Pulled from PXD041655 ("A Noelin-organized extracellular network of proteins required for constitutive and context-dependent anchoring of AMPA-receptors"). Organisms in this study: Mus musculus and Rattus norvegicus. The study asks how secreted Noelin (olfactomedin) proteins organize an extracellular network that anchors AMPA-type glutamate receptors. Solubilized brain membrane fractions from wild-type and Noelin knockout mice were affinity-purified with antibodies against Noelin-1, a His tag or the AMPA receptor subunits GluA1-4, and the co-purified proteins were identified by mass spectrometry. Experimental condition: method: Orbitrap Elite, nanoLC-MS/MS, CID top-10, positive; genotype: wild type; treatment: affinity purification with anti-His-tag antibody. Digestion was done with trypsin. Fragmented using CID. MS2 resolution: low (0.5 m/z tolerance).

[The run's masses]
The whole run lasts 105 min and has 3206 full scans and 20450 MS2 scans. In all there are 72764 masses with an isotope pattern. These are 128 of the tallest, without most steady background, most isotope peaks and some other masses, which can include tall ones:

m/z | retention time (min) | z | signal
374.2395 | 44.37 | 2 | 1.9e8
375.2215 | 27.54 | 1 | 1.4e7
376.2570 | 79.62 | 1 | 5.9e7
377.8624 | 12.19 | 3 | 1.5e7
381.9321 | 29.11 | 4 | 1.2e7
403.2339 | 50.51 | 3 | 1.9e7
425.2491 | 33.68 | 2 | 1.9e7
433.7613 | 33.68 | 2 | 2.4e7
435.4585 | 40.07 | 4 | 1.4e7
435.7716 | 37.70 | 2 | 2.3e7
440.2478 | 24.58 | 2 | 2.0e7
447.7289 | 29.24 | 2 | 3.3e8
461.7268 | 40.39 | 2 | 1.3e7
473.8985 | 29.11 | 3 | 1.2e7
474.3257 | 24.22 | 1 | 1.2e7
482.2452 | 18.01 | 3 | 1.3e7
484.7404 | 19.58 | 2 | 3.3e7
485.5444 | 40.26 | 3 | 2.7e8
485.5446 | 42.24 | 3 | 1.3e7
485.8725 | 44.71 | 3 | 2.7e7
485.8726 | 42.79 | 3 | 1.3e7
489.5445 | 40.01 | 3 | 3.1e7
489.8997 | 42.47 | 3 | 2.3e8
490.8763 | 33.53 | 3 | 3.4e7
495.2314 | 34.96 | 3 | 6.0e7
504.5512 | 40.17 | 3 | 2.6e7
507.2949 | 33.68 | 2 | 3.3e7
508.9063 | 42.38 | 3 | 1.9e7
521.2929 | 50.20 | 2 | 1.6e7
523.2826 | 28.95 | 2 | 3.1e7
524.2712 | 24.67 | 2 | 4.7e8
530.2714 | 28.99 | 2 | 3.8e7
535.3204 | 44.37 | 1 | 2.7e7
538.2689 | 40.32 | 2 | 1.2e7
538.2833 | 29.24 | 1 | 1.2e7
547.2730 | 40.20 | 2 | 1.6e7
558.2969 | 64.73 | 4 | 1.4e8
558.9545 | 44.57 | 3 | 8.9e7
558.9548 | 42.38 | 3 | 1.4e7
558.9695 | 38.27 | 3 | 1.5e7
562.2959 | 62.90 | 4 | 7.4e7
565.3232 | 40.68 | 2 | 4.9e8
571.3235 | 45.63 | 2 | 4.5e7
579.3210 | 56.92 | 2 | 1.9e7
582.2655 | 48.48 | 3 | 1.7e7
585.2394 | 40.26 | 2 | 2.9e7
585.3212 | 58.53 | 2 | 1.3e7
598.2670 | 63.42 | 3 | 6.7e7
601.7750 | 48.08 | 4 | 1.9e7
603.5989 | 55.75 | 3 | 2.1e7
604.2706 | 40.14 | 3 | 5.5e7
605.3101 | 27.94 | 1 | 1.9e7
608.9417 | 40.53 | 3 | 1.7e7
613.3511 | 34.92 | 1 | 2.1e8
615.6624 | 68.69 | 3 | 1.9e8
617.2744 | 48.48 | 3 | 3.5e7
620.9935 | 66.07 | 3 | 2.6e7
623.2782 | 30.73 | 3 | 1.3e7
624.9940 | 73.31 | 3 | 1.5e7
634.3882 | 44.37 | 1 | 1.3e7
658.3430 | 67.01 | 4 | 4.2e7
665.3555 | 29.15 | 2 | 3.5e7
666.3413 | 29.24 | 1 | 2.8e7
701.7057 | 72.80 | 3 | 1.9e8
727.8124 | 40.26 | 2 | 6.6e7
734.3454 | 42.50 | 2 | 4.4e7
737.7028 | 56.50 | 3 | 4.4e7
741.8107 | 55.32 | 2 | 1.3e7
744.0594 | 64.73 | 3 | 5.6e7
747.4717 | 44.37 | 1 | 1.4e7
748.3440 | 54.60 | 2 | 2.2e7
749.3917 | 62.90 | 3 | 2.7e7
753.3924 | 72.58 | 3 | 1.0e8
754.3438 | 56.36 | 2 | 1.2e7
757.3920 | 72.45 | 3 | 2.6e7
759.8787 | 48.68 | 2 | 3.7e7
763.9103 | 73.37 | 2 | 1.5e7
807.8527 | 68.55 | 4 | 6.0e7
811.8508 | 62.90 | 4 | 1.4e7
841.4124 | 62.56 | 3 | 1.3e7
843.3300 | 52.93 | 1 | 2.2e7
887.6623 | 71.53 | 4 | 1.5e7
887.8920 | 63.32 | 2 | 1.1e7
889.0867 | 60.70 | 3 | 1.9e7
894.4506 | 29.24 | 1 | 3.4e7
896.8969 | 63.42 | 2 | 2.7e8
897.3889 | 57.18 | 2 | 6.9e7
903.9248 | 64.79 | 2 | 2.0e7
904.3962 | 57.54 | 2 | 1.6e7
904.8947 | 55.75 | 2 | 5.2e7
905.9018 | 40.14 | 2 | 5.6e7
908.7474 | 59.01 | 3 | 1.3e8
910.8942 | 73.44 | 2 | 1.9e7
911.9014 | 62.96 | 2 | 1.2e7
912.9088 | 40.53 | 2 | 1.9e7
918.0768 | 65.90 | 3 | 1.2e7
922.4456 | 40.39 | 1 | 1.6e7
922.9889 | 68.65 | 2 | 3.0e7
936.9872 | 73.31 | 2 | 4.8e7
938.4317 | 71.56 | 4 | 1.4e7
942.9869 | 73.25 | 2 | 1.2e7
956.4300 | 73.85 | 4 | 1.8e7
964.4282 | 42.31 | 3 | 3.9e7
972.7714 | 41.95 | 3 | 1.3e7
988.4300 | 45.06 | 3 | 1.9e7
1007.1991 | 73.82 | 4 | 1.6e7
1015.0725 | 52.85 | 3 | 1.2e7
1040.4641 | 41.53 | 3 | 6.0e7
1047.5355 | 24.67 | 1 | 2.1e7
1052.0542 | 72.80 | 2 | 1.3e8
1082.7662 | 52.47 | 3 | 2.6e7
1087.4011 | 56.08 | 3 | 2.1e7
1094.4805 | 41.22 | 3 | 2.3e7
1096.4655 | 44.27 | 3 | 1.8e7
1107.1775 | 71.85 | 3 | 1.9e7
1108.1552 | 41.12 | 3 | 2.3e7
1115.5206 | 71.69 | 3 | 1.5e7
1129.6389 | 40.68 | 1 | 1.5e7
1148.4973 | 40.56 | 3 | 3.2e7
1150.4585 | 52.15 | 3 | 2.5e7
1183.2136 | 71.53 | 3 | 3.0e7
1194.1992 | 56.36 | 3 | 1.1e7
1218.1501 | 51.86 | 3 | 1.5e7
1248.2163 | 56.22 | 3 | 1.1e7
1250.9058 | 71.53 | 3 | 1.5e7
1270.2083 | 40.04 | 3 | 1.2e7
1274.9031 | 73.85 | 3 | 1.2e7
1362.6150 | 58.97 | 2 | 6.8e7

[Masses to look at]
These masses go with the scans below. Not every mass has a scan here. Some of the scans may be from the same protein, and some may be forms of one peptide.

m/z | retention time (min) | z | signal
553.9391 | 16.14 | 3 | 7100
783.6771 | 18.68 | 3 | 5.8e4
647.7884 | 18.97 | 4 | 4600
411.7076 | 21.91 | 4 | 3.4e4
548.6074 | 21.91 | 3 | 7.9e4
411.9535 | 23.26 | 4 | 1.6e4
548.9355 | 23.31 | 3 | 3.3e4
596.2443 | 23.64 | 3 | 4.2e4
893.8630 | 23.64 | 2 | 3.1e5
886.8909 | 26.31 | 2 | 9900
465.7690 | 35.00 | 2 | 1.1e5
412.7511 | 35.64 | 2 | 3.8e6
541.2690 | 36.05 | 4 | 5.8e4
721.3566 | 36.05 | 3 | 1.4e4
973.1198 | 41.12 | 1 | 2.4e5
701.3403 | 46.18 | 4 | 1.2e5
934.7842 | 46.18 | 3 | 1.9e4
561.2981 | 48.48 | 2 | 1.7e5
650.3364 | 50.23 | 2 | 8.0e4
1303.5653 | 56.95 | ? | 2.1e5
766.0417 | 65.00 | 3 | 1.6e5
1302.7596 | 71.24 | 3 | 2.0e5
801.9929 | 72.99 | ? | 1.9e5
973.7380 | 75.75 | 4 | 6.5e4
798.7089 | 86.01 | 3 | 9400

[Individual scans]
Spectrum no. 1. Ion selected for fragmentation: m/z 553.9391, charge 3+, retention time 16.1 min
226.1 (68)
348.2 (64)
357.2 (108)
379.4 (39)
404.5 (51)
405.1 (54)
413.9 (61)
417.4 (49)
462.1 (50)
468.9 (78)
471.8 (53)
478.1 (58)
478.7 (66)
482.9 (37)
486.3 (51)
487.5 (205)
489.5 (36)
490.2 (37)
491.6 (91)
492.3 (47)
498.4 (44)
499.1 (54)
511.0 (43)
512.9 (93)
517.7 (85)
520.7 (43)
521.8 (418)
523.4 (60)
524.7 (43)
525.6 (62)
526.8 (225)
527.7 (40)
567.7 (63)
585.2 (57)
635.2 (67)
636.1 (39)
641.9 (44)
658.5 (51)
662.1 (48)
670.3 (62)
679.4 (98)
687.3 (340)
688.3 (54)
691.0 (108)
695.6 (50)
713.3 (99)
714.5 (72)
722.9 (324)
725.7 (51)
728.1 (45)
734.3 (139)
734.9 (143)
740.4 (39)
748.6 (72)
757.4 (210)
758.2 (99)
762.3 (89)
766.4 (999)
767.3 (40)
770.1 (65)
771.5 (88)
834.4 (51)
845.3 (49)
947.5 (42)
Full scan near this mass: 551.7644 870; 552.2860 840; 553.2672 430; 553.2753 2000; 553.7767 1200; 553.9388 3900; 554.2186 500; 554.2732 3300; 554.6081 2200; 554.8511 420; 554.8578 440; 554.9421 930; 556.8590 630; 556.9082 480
Peak labels:
* 462.1 = y4
* 687.3 = y6 +PQ
* 834.4 = y7 +M(ox)
* 947.5 = y8 +L
* 679.4 = y12++
* 722.9 = y13++ +S
* 766.4 = y14++ +S
* 713.3 = b7
* 487.5 = b9++ +LM(ox)
* 526.8 = b10-H2O++
* 357.2 = b7++ or y3-H2O
* 757.4 = b14++ or y14-H2O++
* 688.3 = y6 13C
ID: KSSSSVHLM(ox)PQSNNK
Match confidence: 0.99

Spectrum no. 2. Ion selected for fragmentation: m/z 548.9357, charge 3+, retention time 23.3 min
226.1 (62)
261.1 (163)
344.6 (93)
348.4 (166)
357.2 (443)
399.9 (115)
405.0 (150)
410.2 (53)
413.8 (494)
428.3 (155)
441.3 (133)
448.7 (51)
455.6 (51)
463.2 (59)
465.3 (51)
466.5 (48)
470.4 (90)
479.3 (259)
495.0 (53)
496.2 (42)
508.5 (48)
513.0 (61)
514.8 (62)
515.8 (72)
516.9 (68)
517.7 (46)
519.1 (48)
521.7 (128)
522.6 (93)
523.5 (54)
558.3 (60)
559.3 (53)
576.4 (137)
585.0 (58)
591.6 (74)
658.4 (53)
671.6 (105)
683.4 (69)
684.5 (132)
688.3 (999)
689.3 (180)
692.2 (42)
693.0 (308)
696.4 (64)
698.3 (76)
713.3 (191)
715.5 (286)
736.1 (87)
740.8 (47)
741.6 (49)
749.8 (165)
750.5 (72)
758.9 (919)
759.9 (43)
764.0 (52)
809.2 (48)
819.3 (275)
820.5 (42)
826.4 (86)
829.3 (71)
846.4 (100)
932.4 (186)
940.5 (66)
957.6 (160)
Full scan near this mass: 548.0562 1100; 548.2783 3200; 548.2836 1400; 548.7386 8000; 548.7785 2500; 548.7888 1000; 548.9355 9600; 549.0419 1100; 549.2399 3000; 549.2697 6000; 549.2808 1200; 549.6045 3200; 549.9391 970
Relative to scan 1, the neutral mass is about 15.01 Da lighter. The peaks in common include scan 1's b7. Moved by the same mass, divided by the ion's charge: scan 1's y7 to 819.3, y8 to 932.4, y13++ to 715.5, y14++ to 758.9.
Peak labels:
* 261.1 = y2 +NK
* 463.2 = y4 +SN(deam)
* 688.3 = y6 +PQ
* 344.6 = y6++
* 819.3 = y7 +M
* 410.2 = y7++
* 932.4 = y8 +L
* 585.0 = y10++ +VH
* 715.5 = y13++ +SSS
* 758.9 = y14++ +S
* 576.4 = b6
* 713.3 = b7 +H
* 357.2 = b7++
* 826.4 = b8 +L
* 413.8 = b8++
* 957.6 = b9 +M
* 479.3 = b9++
* 693.0 = b13++
* 558.3 = b6-H2O
* 470.4 = b9-H2O++
* 749.8 = b14++ or y14-H2O++
* 689.3 = y6 13C
* 820.5 = y7 13C
ID: KSSSSVHLMPQSN(deam)NK
Match confidence: 0.90
Could also be: KSSSSVHLMPQSNN(deam)K (0.05)
These differ only in where the modification sits.

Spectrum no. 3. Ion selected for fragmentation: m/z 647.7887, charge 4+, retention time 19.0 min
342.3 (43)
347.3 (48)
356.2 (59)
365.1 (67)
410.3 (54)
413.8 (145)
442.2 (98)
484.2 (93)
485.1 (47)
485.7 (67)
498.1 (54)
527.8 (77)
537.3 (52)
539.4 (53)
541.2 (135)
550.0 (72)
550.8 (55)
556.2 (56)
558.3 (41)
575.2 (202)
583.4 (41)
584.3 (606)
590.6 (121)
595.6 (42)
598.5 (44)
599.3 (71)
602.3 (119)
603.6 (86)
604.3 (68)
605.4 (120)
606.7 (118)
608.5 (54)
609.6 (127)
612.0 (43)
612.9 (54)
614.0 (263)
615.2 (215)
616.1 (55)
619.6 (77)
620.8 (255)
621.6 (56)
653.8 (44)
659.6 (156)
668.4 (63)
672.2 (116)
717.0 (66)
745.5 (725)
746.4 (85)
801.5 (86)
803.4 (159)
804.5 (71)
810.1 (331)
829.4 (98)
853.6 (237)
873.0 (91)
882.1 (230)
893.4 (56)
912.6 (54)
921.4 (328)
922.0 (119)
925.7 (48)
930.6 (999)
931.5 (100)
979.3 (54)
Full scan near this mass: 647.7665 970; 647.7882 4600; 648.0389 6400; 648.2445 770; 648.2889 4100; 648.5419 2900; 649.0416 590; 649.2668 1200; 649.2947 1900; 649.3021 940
Peak labels:
* 803.4 = y9
* 659.6 = y15++
* 717.0 = y16++ +D
* 745.5 = y17++ +G
* 810.1 = y18++ +E
* 853.6 = y19++ +S
* 882.1 = y20++ +G
* 930.6 = y21++ +P
* 620.8 = y21+++
* 672.2 = y23+++ +GP
* 575.2 = b5
* 413.8 = b8++ +GPP
* 442.2 = b9++ +G
* 829.4 = b18++
* 893.4 = b19++ +K
* 873.0 = y20-H2O++
* 921.4 = y21-H2O++
* 602.3 = y7-NH3 or y13++
* 804.5 = y9 13C
ID: RDSSEGPPGSEGDGGGQSKPSSGGGVDK
Match confidence: 0.90

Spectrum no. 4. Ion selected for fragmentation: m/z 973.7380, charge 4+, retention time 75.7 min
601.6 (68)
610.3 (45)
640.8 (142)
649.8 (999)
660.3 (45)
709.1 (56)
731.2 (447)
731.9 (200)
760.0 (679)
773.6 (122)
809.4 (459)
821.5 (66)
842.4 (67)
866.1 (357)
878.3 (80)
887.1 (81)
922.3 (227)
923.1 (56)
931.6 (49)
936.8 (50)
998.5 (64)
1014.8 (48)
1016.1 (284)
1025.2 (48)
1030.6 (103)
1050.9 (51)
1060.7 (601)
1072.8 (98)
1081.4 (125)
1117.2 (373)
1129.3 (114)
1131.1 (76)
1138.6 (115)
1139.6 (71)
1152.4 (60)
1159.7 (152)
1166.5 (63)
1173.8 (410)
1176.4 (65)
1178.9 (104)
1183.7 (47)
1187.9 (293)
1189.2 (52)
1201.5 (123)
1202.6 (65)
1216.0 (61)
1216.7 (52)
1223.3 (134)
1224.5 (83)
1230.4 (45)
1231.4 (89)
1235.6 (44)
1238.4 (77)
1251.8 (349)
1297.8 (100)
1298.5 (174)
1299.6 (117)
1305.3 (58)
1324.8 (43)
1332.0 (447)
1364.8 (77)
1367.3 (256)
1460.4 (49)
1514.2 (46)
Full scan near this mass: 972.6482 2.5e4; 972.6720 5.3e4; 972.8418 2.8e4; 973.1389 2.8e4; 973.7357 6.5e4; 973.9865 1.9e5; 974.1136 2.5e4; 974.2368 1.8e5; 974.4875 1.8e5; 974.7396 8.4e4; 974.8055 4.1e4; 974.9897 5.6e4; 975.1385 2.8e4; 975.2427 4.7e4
Peak labels:
* 1201.5 = y9
* 1298.5 = y10 +P
* 649.8 = y10++
* 731.2 = y11++ +Y
* 760.0 = y12++ +G
* 809.4 = y13++ +V
* 866.1 = y14++ +L
* 922.3 = y15++ +L
* 1060.7 = y17++ +YI
* 1117.2 = y18++ +L
* 1173.8 = y19++ +I
* 1223.3 = y20++ +V
* 1251.8 = y21++ +G
* 1332.0 = y22++ +C(cam)
* 1367.3 = y23++ +A
* 1460.4 = y24++ +W
* 1231.4 = y31+++
* 1159.7 = b10
* 1230.4 = b11 +A
* 887.1 = b16++
* 1025.2 = b18++ +YI
* 1081.4 = b19++ +L
* 1138.6 = b20++ +L
* 1187.9 = b21++ +V
* 1297.8 = b23++ +GY
* 842.4 = b8-H2O
* 1016.1 = b18-H2O++
* 1072.8 = b19-H2O++
* 1129.3 = b20-H2O++
* 1178.9 = b21-H2O++
* 1202.6 = y9 13C
* 1299.6 = y10 13C
ID: EAYGKPVDIWAC(cam)GVILYILLVGYPPFWDEDQHK
Match confidence: 0.99

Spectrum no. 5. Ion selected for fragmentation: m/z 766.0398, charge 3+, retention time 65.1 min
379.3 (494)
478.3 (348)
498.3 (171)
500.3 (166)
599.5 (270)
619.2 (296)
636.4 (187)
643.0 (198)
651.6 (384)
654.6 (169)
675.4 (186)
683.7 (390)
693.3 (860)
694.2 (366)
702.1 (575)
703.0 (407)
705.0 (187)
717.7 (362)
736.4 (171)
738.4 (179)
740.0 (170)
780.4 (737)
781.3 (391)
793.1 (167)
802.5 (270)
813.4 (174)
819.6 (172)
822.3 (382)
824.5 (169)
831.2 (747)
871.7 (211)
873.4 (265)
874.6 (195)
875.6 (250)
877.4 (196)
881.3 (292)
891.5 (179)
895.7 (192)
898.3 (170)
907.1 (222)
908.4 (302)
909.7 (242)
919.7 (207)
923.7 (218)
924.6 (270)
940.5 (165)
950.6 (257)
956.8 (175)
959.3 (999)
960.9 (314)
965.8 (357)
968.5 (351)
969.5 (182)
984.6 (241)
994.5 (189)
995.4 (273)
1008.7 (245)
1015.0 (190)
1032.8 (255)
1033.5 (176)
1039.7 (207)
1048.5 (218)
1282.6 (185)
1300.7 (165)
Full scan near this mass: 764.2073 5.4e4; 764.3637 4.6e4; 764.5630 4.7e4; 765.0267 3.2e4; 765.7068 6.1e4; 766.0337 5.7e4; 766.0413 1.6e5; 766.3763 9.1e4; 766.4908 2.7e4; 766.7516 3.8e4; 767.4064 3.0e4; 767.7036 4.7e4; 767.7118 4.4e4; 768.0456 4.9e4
Peak labels:
* 379.3 = y3 +FGR
* 478.3 = y4 +V
* 693.3 = y6 +SQ
* 780.4 = y7 +S
* 908.4 = y8 +Q
* 995.4 = y9 +S
* 498.3 = y9++
* 651.6 = y12++ +SGY
* 702.1 = y13++ +T
* 802.5 = y15++ +SI
* 831.2 = y16++ +G
* 1048.5 = y20++
* 1300.7 = b13
* 909.7 = b18++
* 959.3 = b19++ +V
* 1032.8 = b20++ +F
* 599.5 = y11-H2O++
* 1282.6 = b13-H2O
* 694.2 = y6 13C
* 781.3 = y7 13C
ID: LSFTSVGSITSGYSQSSQVFGR as its M+1 isotope
Match confidence: 0.65

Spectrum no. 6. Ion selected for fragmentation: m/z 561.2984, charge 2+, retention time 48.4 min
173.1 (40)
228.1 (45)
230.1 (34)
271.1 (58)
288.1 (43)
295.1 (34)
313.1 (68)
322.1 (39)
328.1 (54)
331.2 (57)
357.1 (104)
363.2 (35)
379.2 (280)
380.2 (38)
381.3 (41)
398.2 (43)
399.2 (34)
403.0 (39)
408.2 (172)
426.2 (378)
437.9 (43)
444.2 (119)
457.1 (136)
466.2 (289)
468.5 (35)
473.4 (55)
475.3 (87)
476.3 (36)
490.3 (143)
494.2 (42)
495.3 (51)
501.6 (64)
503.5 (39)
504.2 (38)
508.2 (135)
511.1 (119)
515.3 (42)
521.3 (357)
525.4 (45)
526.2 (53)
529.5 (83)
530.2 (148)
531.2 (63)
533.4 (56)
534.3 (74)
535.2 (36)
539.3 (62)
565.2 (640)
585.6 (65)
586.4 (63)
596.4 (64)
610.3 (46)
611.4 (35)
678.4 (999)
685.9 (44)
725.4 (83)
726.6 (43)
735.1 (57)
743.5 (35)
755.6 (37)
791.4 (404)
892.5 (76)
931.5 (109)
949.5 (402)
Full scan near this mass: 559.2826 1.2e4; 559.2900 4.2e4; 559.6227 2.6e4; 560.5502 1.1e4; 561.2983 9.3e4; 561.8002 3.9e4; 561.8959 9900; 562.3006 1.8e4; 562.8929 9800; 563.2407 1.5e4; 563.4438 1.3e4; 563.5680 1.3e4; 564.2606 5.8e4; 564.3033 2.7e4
Peak labels:
* 322.1 = y2 +FR
* 379.2 = y3 +G
* 508.2 = y4 +E
* 565.2 = y5 +G
* 678.4 = y6 +L
* 791.4 = y7 +L
* 892.5 = y8 +T
* 949.5 = y9 +G
* 475.3 = y9++
* 511.1 = y10++ +A
* 173.1 = b2 +TA
* 230.1 = b3 +G
* 331.2 = b4 +T
* 444.2 = b5 +L
* 743.5 = b8 +LGE
* 490.3 = y4-H2O
* 931.5 = y9-H2O
* 466.2 = y9-H2O++
* 313.1 = b4-H2O
* 426.2 = b5-H2O
* 539.3 = b6-H2O
* 596.4 = b7-H2O
* 725.4 = b8-H2O
* 380.2 = y3 13C
* 726.6 = b8-H2O 13C
ID: TAGTLLGEGFR
Match confidence: 0.99

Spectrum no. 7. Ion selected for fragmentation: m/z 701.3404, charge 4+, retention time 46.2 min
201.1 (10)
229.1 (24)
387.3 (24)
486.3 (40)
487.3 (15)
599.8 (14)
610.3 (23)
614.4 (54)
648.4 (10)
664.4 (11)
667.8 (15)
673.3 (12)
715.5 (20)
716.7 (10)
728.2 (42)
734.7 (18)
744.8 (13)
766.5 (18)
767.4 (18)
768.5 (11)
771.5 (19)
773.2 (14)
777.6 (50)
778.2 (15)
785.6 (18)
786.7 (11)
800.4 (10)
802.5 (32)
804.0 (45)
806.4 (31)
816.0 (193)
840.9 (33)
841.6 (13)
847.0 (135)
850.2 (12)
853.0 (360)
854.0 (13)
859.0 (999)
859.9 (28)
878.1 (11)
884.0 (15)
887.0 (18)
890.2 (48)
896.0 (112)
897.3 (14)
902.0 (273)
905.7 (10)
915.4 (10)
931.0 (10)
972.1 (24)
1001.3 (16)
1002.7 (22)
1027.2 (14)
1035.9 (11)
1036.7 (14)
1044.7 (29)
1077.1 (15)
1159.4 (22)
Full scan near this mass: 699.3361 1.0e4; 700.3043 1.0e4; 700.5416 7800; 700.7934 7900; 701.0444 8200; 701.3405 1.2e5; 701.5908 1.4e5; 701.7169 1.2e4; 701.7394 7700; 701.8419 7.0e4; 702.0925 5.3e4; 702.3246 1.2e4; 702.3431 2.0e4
Peak labels:
* 387.3 = y3 +VLR
* 486.3 = y4 +V
* 614.4 = y5 +Q
* 715.5 = y6 +T
* 802.5 = y7 +S
* 1002.7 = y9 +SL
* 728.2 = y13++
* 610.3 = y16+++ +EED
* 972.1 = y17++ +D
* 816.0 = y21+++
* 859.0 = y22+++ +E
* 902.0 = y23+++ +E
* 229.1 = b2 +VE
* 1044.7 = b18++
* 853.0 = y22-H2O+++
* 896.0 = y23-H2O+++ or y23-NH3+++
* 487.3 = y4 13C
* 716.7 = y6 13C
ID: VEEDEEEDEEDKKPVSLSTQVVLR
Match confidence: 0.99

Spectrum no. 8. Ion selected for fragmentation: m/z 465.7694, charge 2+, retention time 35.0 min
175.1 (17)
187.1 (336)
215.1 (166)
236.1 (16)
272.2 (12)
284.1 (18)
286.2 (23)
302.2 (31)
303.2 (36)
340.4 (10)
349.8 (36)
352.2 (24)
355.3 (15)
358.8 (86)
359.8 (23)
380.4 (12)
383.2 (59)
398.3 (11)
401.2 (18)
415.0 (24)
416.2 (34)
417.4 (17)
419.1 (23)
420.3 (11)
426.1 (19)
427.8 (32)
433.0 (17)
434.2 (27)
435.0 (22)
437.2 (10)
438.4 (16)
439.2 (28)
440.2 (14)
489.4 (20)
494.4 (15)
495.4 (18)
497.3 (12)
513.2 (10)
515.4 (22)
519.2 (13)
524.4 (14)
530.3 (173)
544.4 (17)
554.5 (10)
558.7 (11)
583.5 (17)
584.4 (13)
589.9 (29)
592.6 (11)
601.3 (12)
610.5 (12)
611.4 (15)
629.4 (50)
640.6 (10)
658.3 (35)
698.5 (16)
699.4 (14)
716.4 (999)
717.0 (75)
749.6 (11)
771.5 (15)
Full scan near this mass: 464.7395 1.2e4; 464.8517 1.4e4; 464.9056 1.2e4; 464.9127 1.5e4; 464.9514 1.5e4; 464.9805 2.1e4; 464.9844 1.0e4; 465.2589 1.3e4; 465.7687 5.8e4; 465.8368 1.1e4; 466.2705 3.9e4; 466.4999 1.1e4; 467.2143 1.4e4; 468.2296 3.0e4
Peak labels:
* 303.2 = y2 +QR
* 416.2 = y3 +I
* 530.3 = y4 +N
* 629.4 = y5 +V
* 716.4 = y6 +S
* 358.8 = y6++
* 215.1 = b2 +TI
* 302.2 = b3 +S
* 286.2 = y2-NH3
* 383.2 = b4-H2O
* 187.1 = a2
ID: TISVNIQR
Match confidence: 0.99

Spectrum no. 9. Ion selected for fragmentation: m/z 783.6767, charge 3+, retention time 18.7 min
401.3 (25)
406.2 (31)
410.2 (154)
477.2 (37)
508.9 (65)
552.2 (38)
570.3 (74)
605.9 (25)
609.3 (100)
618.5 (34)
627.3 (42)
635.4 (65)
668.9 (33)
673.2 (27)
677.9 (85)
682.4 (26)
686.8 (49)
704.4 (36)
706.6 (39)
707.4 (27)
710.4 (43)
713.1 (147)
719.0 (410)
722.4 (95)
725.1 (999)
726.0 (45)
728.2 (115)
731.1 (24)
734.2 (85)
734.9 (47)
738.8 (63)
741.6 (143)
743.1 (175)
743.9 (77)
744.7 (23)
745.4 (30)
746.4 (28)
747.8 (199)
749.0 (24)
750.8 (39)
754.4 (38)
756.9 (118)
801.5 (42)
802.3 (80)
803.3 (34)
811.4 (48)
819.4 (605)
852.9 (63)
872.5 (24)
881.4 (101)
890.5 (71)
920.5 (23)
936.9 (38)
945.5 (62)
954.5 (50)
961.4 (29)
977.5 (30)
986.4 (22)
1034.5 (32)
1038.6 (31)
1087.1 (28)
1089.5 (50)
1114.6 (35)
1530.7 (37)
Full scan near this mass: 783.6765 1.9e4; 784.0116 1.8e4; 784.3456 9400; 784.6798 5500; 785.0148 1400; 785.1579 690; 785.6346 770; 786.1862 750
Peak labels:
* 406.2 = y4
* 635.4 = y7 +GTA
* 722.4 = y8 +S
* 819.4 = y9 +P
* 410.2 = y9++
* 920.5 = y10 +T
* 977.5 = y11 +G
* 1034.5 = y12 +G
* 682.4 = y16++
* 754.4 = y18++ +SG
* 811.4 = y20++ +GG
* 890.5 = y22++ +GT
* 954.5 = y23++ +Q
* 570.3 = b6
* 627.3 = b7 +G
* 728.2 = b8 +T
* 986.4 = b12
* 1114.6 = b13 +Q
* 686.8 = b17++
* 1530.7 = b19 +GT
* 936.9 = b23++
* 704.4 = y8-H2O
* 801.5 = y9-H2O
* 881.4 = y22-H2O++
* 552.2 = b6-H2O
* 710.4 = b8-H2O
* 677.9 = b17-H2O++
* 756.9 = b19-H2O++
* 609.3 = b7-H2O or y15-H2O++
ID: ASPGEQGTGGSGQGGSGGTPSGTAGSSR
Match confidence: 0.65
Could also be: ASPGEQGTGGGSQGGSGGTPSGTAGSSR (0.25)
More than one peptide fits the precursor and some of the fragments.

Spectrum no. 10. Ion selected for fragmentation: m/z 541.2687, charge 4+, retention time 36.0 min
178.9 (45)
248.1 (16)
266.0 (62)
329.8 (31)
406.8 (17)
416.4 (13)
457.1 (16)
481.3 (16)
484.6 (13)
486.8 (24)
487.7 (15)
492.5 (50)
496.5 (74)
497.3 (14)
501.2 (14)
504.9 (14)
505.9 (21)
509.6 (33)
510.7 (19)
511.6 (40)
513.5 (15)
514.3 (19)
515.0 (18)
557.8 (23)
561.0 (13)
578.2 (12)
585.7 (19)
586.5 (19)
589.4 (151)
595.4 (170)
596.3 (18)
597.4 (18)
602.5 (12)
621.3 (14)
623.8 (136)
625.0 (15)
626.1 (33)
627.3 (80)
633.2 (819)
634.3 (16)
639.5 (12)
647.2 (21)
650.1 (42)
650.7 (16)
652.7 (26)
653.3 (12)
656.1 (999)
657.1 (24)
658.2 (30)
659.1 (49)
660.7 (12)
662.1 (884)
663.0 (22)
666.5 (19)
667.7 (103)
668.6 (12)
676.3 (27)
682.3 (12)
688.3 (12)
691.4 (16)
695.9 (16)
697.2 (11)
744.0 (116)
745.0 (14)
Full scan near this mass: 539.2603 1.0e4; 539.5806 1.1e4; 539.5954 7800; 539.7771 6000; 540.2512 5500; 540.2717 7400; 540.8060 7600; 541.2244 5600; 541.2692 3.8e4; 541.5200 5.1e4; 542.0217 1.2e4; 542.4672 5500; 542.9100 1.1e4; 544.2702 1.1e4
Peak labels:
* 178.9 = y1 +C(cam)
* 266.0 = y2 +S
* 676.3 = y6
* 744.0 = b13++
* 595.4 = b16+++ +PSL
* 633.2 = b17+++ +L
* 662.1 = b18+++ +S
* 658.2 = y6-H2O
* 589.4 = b16-H2O+++
ID: VERPDSQTNKPPHPSLLSC(cam)
Match confidence: 0.95

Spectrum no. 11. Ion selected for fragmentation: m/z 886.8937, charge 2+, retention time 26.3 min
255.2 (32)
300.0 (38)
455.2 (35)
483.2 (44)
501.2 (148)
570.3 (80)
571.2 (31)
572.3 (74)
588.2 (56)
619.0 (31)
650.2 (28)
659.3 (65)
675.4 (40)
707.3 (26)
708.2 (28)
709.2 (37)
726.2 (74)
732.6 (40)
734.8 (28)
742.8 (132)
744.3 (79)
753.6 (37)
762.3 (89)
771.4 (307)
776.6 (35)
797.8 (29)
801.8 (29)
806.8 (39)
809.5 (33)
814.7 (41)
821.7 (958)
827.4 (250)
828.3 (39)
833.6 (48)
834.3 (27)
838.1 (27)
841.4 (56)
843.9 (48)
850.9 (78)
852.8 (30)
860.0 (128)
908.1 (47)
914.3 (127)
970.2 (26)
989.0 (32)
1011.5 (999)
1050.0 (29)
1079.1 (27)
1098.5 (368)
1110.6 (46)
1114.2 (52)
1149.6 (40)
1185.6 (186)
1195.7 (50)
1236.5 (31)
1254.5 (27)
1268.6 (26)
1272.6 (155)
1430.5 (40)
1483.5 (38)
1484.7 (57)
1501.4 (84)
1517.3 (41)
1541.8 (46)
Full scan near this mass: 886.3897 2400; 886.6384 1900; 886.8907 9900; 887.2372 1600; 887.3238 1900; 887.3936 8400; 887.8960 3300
Peak labels:
* 572.3 = y6
* 659.3 = y7 +S
* 827.4 = y9 +PA
* 914.3 = y10 +S
* 1011.5 = y11 +P
* 1098.5 = y12 +S
* 1185.6 = y13 +S
* 1272.6 = y14 +S
* 1484.7 = y16 +PD
* 742.8 = y16++
* 1541.8 = y17 +G
* 771.4 = y17++
* 806.8 = y18++ +A
* 588.2 = b6
* 762.3 = b8 +SS
* 1430.5 = b16
* 1501.4 = b17 +A
* 255.2 = y2-NH3
* 483.2 = b5-H2O
* 570.3 = b6-H2O
* 744.3 = b8-H2O
* 841.4 = b9-H2O
* 1483.5 = b17-H2O
* 501.2 = y5 or b5
* 828.3 = y9 13C
ID: C(cam)AGPDSSSPSPASASAAPR
Match confidence: 0.99

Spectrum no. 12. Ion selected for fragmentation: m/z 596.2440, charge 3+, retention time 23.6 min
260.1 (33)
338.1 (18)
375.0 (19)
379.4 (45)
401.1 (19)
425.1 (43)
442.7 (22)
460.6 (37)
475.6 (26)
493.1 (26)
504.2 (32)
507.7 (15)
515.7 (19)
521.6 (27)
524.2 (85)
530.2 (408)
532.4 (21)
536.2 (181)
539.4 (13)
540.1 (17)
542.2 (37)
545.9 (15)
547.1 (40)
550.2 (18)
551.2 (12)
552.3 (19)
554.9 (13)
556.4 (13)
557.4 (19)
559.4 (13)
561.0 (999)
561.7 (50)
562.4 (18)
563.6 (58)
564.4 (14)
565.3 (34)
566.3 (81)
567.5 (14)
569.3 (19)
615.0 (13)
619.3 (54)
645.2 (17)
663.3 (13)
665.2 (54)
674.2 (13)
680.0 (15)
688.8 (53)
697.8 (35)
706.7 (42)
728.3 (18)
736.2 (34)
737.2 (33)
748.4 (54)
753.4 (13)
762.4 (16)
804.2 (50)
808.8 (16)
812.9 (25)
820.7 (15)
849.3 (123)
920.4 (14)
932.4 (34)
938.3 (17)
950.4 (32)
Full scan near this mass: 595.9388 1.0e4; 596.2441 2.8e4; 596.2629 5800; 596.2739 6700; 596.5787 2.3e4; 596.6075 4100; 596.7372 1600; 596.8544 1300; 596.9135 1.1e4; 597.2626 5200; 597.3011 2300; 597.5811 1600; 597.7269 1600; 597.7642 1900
Peak labels:
* 260.1 = y2 +LK
* 504.2 = y4 +ED
* 619.3 = y5 +D
* 748.4 = y6 +E
* 849.3 = y7 +T
* 950.4 = y8 +T
* 475.6 = y8++
* 736.2 = b7
* 932.4 = y8-H2O
* 460.6 = b9-H2O++
ID: GSTESC(cam)NTTTEDEDLK
Match confidence: 0.90

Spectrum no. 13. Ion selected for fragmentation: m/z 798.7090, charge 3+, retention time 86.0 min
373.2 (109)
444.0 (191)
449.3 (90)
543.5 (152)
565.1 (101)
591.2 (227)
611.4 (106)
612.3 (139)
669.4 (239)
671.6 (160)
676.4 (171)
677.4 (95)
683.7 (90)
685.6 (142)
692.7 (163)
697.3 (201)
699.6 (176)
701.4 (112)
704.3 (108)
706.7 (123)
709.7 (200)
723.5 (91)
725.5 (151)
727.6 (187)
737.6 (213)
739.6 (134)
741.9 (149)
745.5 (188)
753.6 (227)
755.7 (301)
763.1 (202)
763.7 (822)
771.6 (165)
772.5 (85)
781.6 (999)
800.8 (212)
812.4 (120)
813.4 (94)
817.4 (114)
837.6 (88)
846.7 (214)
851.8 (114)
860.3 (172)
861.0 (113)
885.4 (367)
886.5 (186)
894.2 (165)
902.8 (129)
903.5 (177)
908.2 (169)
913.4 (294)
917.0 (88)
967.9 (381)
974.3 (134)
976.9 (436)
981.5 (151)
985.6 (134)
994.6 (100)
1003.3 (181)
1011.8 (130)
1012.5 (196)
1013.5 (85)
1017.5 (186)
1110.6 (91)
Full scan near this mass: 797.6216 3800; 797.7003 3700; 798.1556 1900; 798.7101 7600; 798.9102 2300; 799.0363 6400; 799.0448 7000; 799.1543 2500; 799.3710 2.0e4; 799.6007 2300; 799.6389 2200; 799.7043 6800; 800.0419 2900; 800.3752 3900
Peak labels: -
ID: none found

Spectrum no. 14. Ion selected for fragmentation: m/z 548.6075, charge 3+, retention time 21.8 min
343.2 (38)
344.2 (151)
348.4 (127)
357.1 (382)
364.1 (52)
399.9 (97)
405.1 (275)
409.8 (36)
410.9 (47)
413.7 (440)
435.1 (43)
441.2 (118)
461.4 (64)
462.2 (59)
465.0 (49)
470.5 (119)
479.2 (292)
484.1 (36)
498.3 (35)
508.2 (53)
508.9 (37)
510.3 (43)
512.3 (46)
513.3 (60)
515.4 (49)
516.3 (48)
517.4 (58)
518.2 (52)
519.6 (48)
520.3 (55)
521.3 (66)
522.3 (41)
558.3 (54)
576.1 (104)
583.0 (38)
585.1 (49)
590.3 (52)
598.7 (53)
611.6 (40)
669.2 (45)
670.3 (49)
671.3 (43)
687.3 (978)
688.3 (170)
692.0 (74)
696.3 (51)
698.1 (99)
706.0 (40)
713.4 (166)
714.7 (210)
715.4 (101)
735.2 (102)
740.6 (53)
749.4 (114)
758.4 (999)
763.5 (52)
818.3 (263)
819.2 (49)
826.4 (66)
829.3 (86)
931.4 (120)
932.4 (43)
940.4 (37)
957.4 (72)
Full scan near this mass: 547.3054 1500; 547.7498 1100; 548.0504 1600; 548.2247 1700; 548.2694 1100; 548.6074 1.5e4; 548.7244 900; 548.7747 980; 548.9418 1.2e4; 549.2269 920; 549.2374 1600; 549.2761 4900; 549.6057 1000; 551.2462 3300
Compared with scan 2, the neutral mass is about 0.98 Da lighter. Recurring here: scan 2's b7, b8, b8++, b9, b9++, y6++ and y7++.
Peak labels:
* 590.3 = y5
* 687.3 = y6 +P
* 344.2 = y6++
* 818.3 = y7 +M
* 409.8 = y7++
* 931.4 = y8 +L
* 714.7 = y13++
* 758.4 = y14++ +S
* 713.4 = b7
* 826.4 = b8 +L
* 413.7 = b8++
* 957.4 = b9 +M
* 479.2 = b9++
* 558.3 = b6-H2O
* 405.1 = b8-NH3++ or b8-H2O++
* 749.4 = b14++ or y14-H2O++
* 688.3 = y6 13C
* 819.2 = y7 13C
* 932.4 = y8 13C
ID: KSSSSVHLMPQSNNK
Match confidence: 0.99

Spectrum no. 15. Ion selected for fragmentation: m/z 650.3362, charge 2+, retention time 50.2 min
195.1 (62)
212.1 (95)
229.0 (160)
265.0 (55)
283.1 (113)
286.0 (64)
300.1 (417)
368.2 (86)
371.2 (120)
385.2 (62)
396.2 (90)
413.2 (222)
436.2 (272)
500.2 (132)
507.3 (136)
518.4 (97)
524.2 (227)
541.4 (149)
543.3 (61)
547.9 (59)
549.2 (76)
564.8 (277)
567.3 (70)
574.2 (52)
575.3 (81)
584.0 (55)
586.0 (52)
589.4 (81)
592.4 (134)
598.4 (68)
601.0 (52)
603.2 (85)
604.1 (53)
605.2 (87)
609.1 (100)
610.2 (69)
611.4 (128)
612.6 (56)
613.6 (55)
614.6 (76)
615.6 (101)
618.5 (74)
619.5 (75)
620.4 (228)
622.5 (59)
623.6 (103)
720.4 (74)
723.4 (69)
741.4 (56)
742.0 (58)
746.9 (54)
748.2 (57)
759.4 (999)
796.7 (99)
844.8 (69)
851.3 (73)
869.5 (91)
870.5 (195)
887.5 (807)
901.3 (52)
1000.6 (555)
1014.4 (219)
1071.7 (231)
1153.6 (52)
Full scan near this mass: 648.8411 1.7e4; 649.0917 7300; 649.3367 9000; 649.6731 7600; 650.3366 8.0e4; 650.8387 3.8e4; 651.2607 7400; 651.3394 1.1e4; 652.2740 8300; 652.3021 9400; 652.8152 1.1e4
Peak labels:
* 436.2 = y3 +C(cam)EK
* 549.2 = y4 +L
* 759.4 = y6 +LP
* 887.5 = y7 +Q
* 1000.6 = y8 +L
* 1071.7 = y9 +A
* 229.0 = b2 +NN
* 300.1 = b3 +A
* 413.2 = b4 +L
* 541.4 = b5 +Q
* 1153.6 = b10
* 741.4 = y6-H2O
* 371.2 = y6-H2O++
* 869.5 = y7-H2O
* 870.5 = y7-NH3
* 212.1 = b2-NH3
* 283.1 = b3-NH3
* 396.2 = b4-NH3
* 524.2 = b5-NH3
* 385.2 = a4
* 723.4 = a7
ID: NNALQLPLC(cam)EK
Match confidence: 0.95

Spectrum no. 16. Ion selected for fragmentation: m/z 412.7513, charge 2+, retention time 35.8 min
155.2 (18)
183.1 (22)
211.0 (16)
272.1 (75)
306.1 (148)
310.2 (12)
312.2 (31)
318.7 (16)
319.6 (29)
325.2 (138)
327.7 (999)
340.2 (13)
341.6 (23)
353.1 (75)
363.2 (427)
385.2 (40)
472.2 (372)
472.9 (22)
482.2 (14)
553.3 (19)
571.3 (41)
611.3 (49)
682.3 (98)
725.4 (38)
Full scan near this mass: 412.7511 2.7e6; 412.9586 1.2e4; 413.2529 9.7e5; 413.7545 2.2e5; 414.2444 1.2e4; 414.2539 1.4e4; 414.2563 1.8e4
Peak labels:
* 385.2 = y3 +LPR
* 325.2 = b4-H2O
ID: TAVAPLPR
Match confidence: 0.70
Could also be: TVAPALPR (0.20)
More than one peptide fits the precursor and some of the fragments.

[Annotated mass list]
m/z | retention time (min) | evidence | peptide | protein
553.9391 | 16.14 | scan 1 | KSSSSVHLM(ox)PQSNNK | Camk2g
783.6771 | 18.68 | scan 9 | ASPGEQGTGGSGQGGSGGTPSGTAGSSR (uncertain) | -
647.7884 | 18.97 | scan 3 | RDSSEGPPGSEGDGGGQSKPSSGGGVDK | Snrk
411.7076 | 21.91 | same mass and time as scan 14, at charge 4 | KSSSSVHLMPQSNNK | Camk2g
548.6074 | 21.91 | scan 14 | KSSSSVHLMPQSNNK | Camk2g
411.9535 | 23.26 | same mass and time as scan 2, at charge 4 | KSSSSVHLMPQSN(deam)NK (site uncertain) | Camk2g
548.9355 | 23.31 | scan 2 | KSSSSVHLMPQSN(deam)NK (site uncertain) | Camk2g
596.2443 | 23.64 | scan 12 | GSTESC(cam)NTTTEDEDLK | Camk2g
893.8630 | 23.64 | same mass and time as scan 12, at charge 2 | GSTESC(cam)NTTTEDEDLK | Camk2g
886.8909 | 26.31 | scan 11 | C(cam)AGPDSSSPSPASASAAPR | Snrk
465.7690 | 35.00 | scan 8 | TISVNIQR | Snrk
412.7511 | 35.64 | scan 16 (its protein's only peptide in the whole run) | TAVAPLPR (uncertain) | Kbtbd11, if the peptide is right (rests on one peptide)
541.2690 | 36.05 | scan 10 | VERPDSQTNKPPHPSLLSC(cam) | Atad3a
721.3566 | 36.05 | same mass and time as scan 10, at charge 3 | VERPDSQTNKPPHPSLLSC(cam) | Atad3a
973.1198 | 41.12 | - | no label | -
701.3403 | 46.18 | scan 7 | VEEDEEEDEEDKKPVSLSTQVVLR | Snrk
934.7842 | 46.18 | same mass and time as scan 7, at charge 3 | VEEDEEEDEEDKKPVSLSTQVVLR | Snrk
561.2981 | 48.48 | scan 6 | TAGTLLGEGFR | Atad3a
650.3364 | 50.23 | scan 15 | NNALQLPLC(cam)EK | Snrk
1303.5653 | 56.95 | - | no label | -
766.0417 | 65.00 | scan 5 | LSFTSVGSITSGYSQSSQVFGR as its M+1 isotope (uncertain) | Nefl, if the peptide is right
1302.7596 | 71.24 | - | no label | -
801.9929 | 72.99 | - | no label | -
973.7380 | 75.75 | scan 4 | EAYGKPVDIWAC(cam)GVILYILLVGYPPFWDEDQHK | Camk2b
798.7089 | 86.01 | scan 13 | no label | -

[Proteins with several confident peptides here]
- Scans 1, 2, 12 and 14: 2 peptides of Calcium/calmodulin-dependent protein kinase type II subunit gamma (Camk2g, Q923T9). These scans cover residues 333-347 and 380-395 of its 529 residues.
- Scans 3, 7, 8, 11 and 15: 5 peptides of SNF-related serine/threonine-protein kinase (Snrk, Q8VDU5). These scans cover residues 445-468, 567-594, 624-642 and 711-729 of its 748 residues.
- Scans 6 and 10: 2 peptides of ATPase family AAA domain-containing protein 3A (Atad3a, Q925I1). These scans cover residues 227-237 and 573-591 of its 591 residues.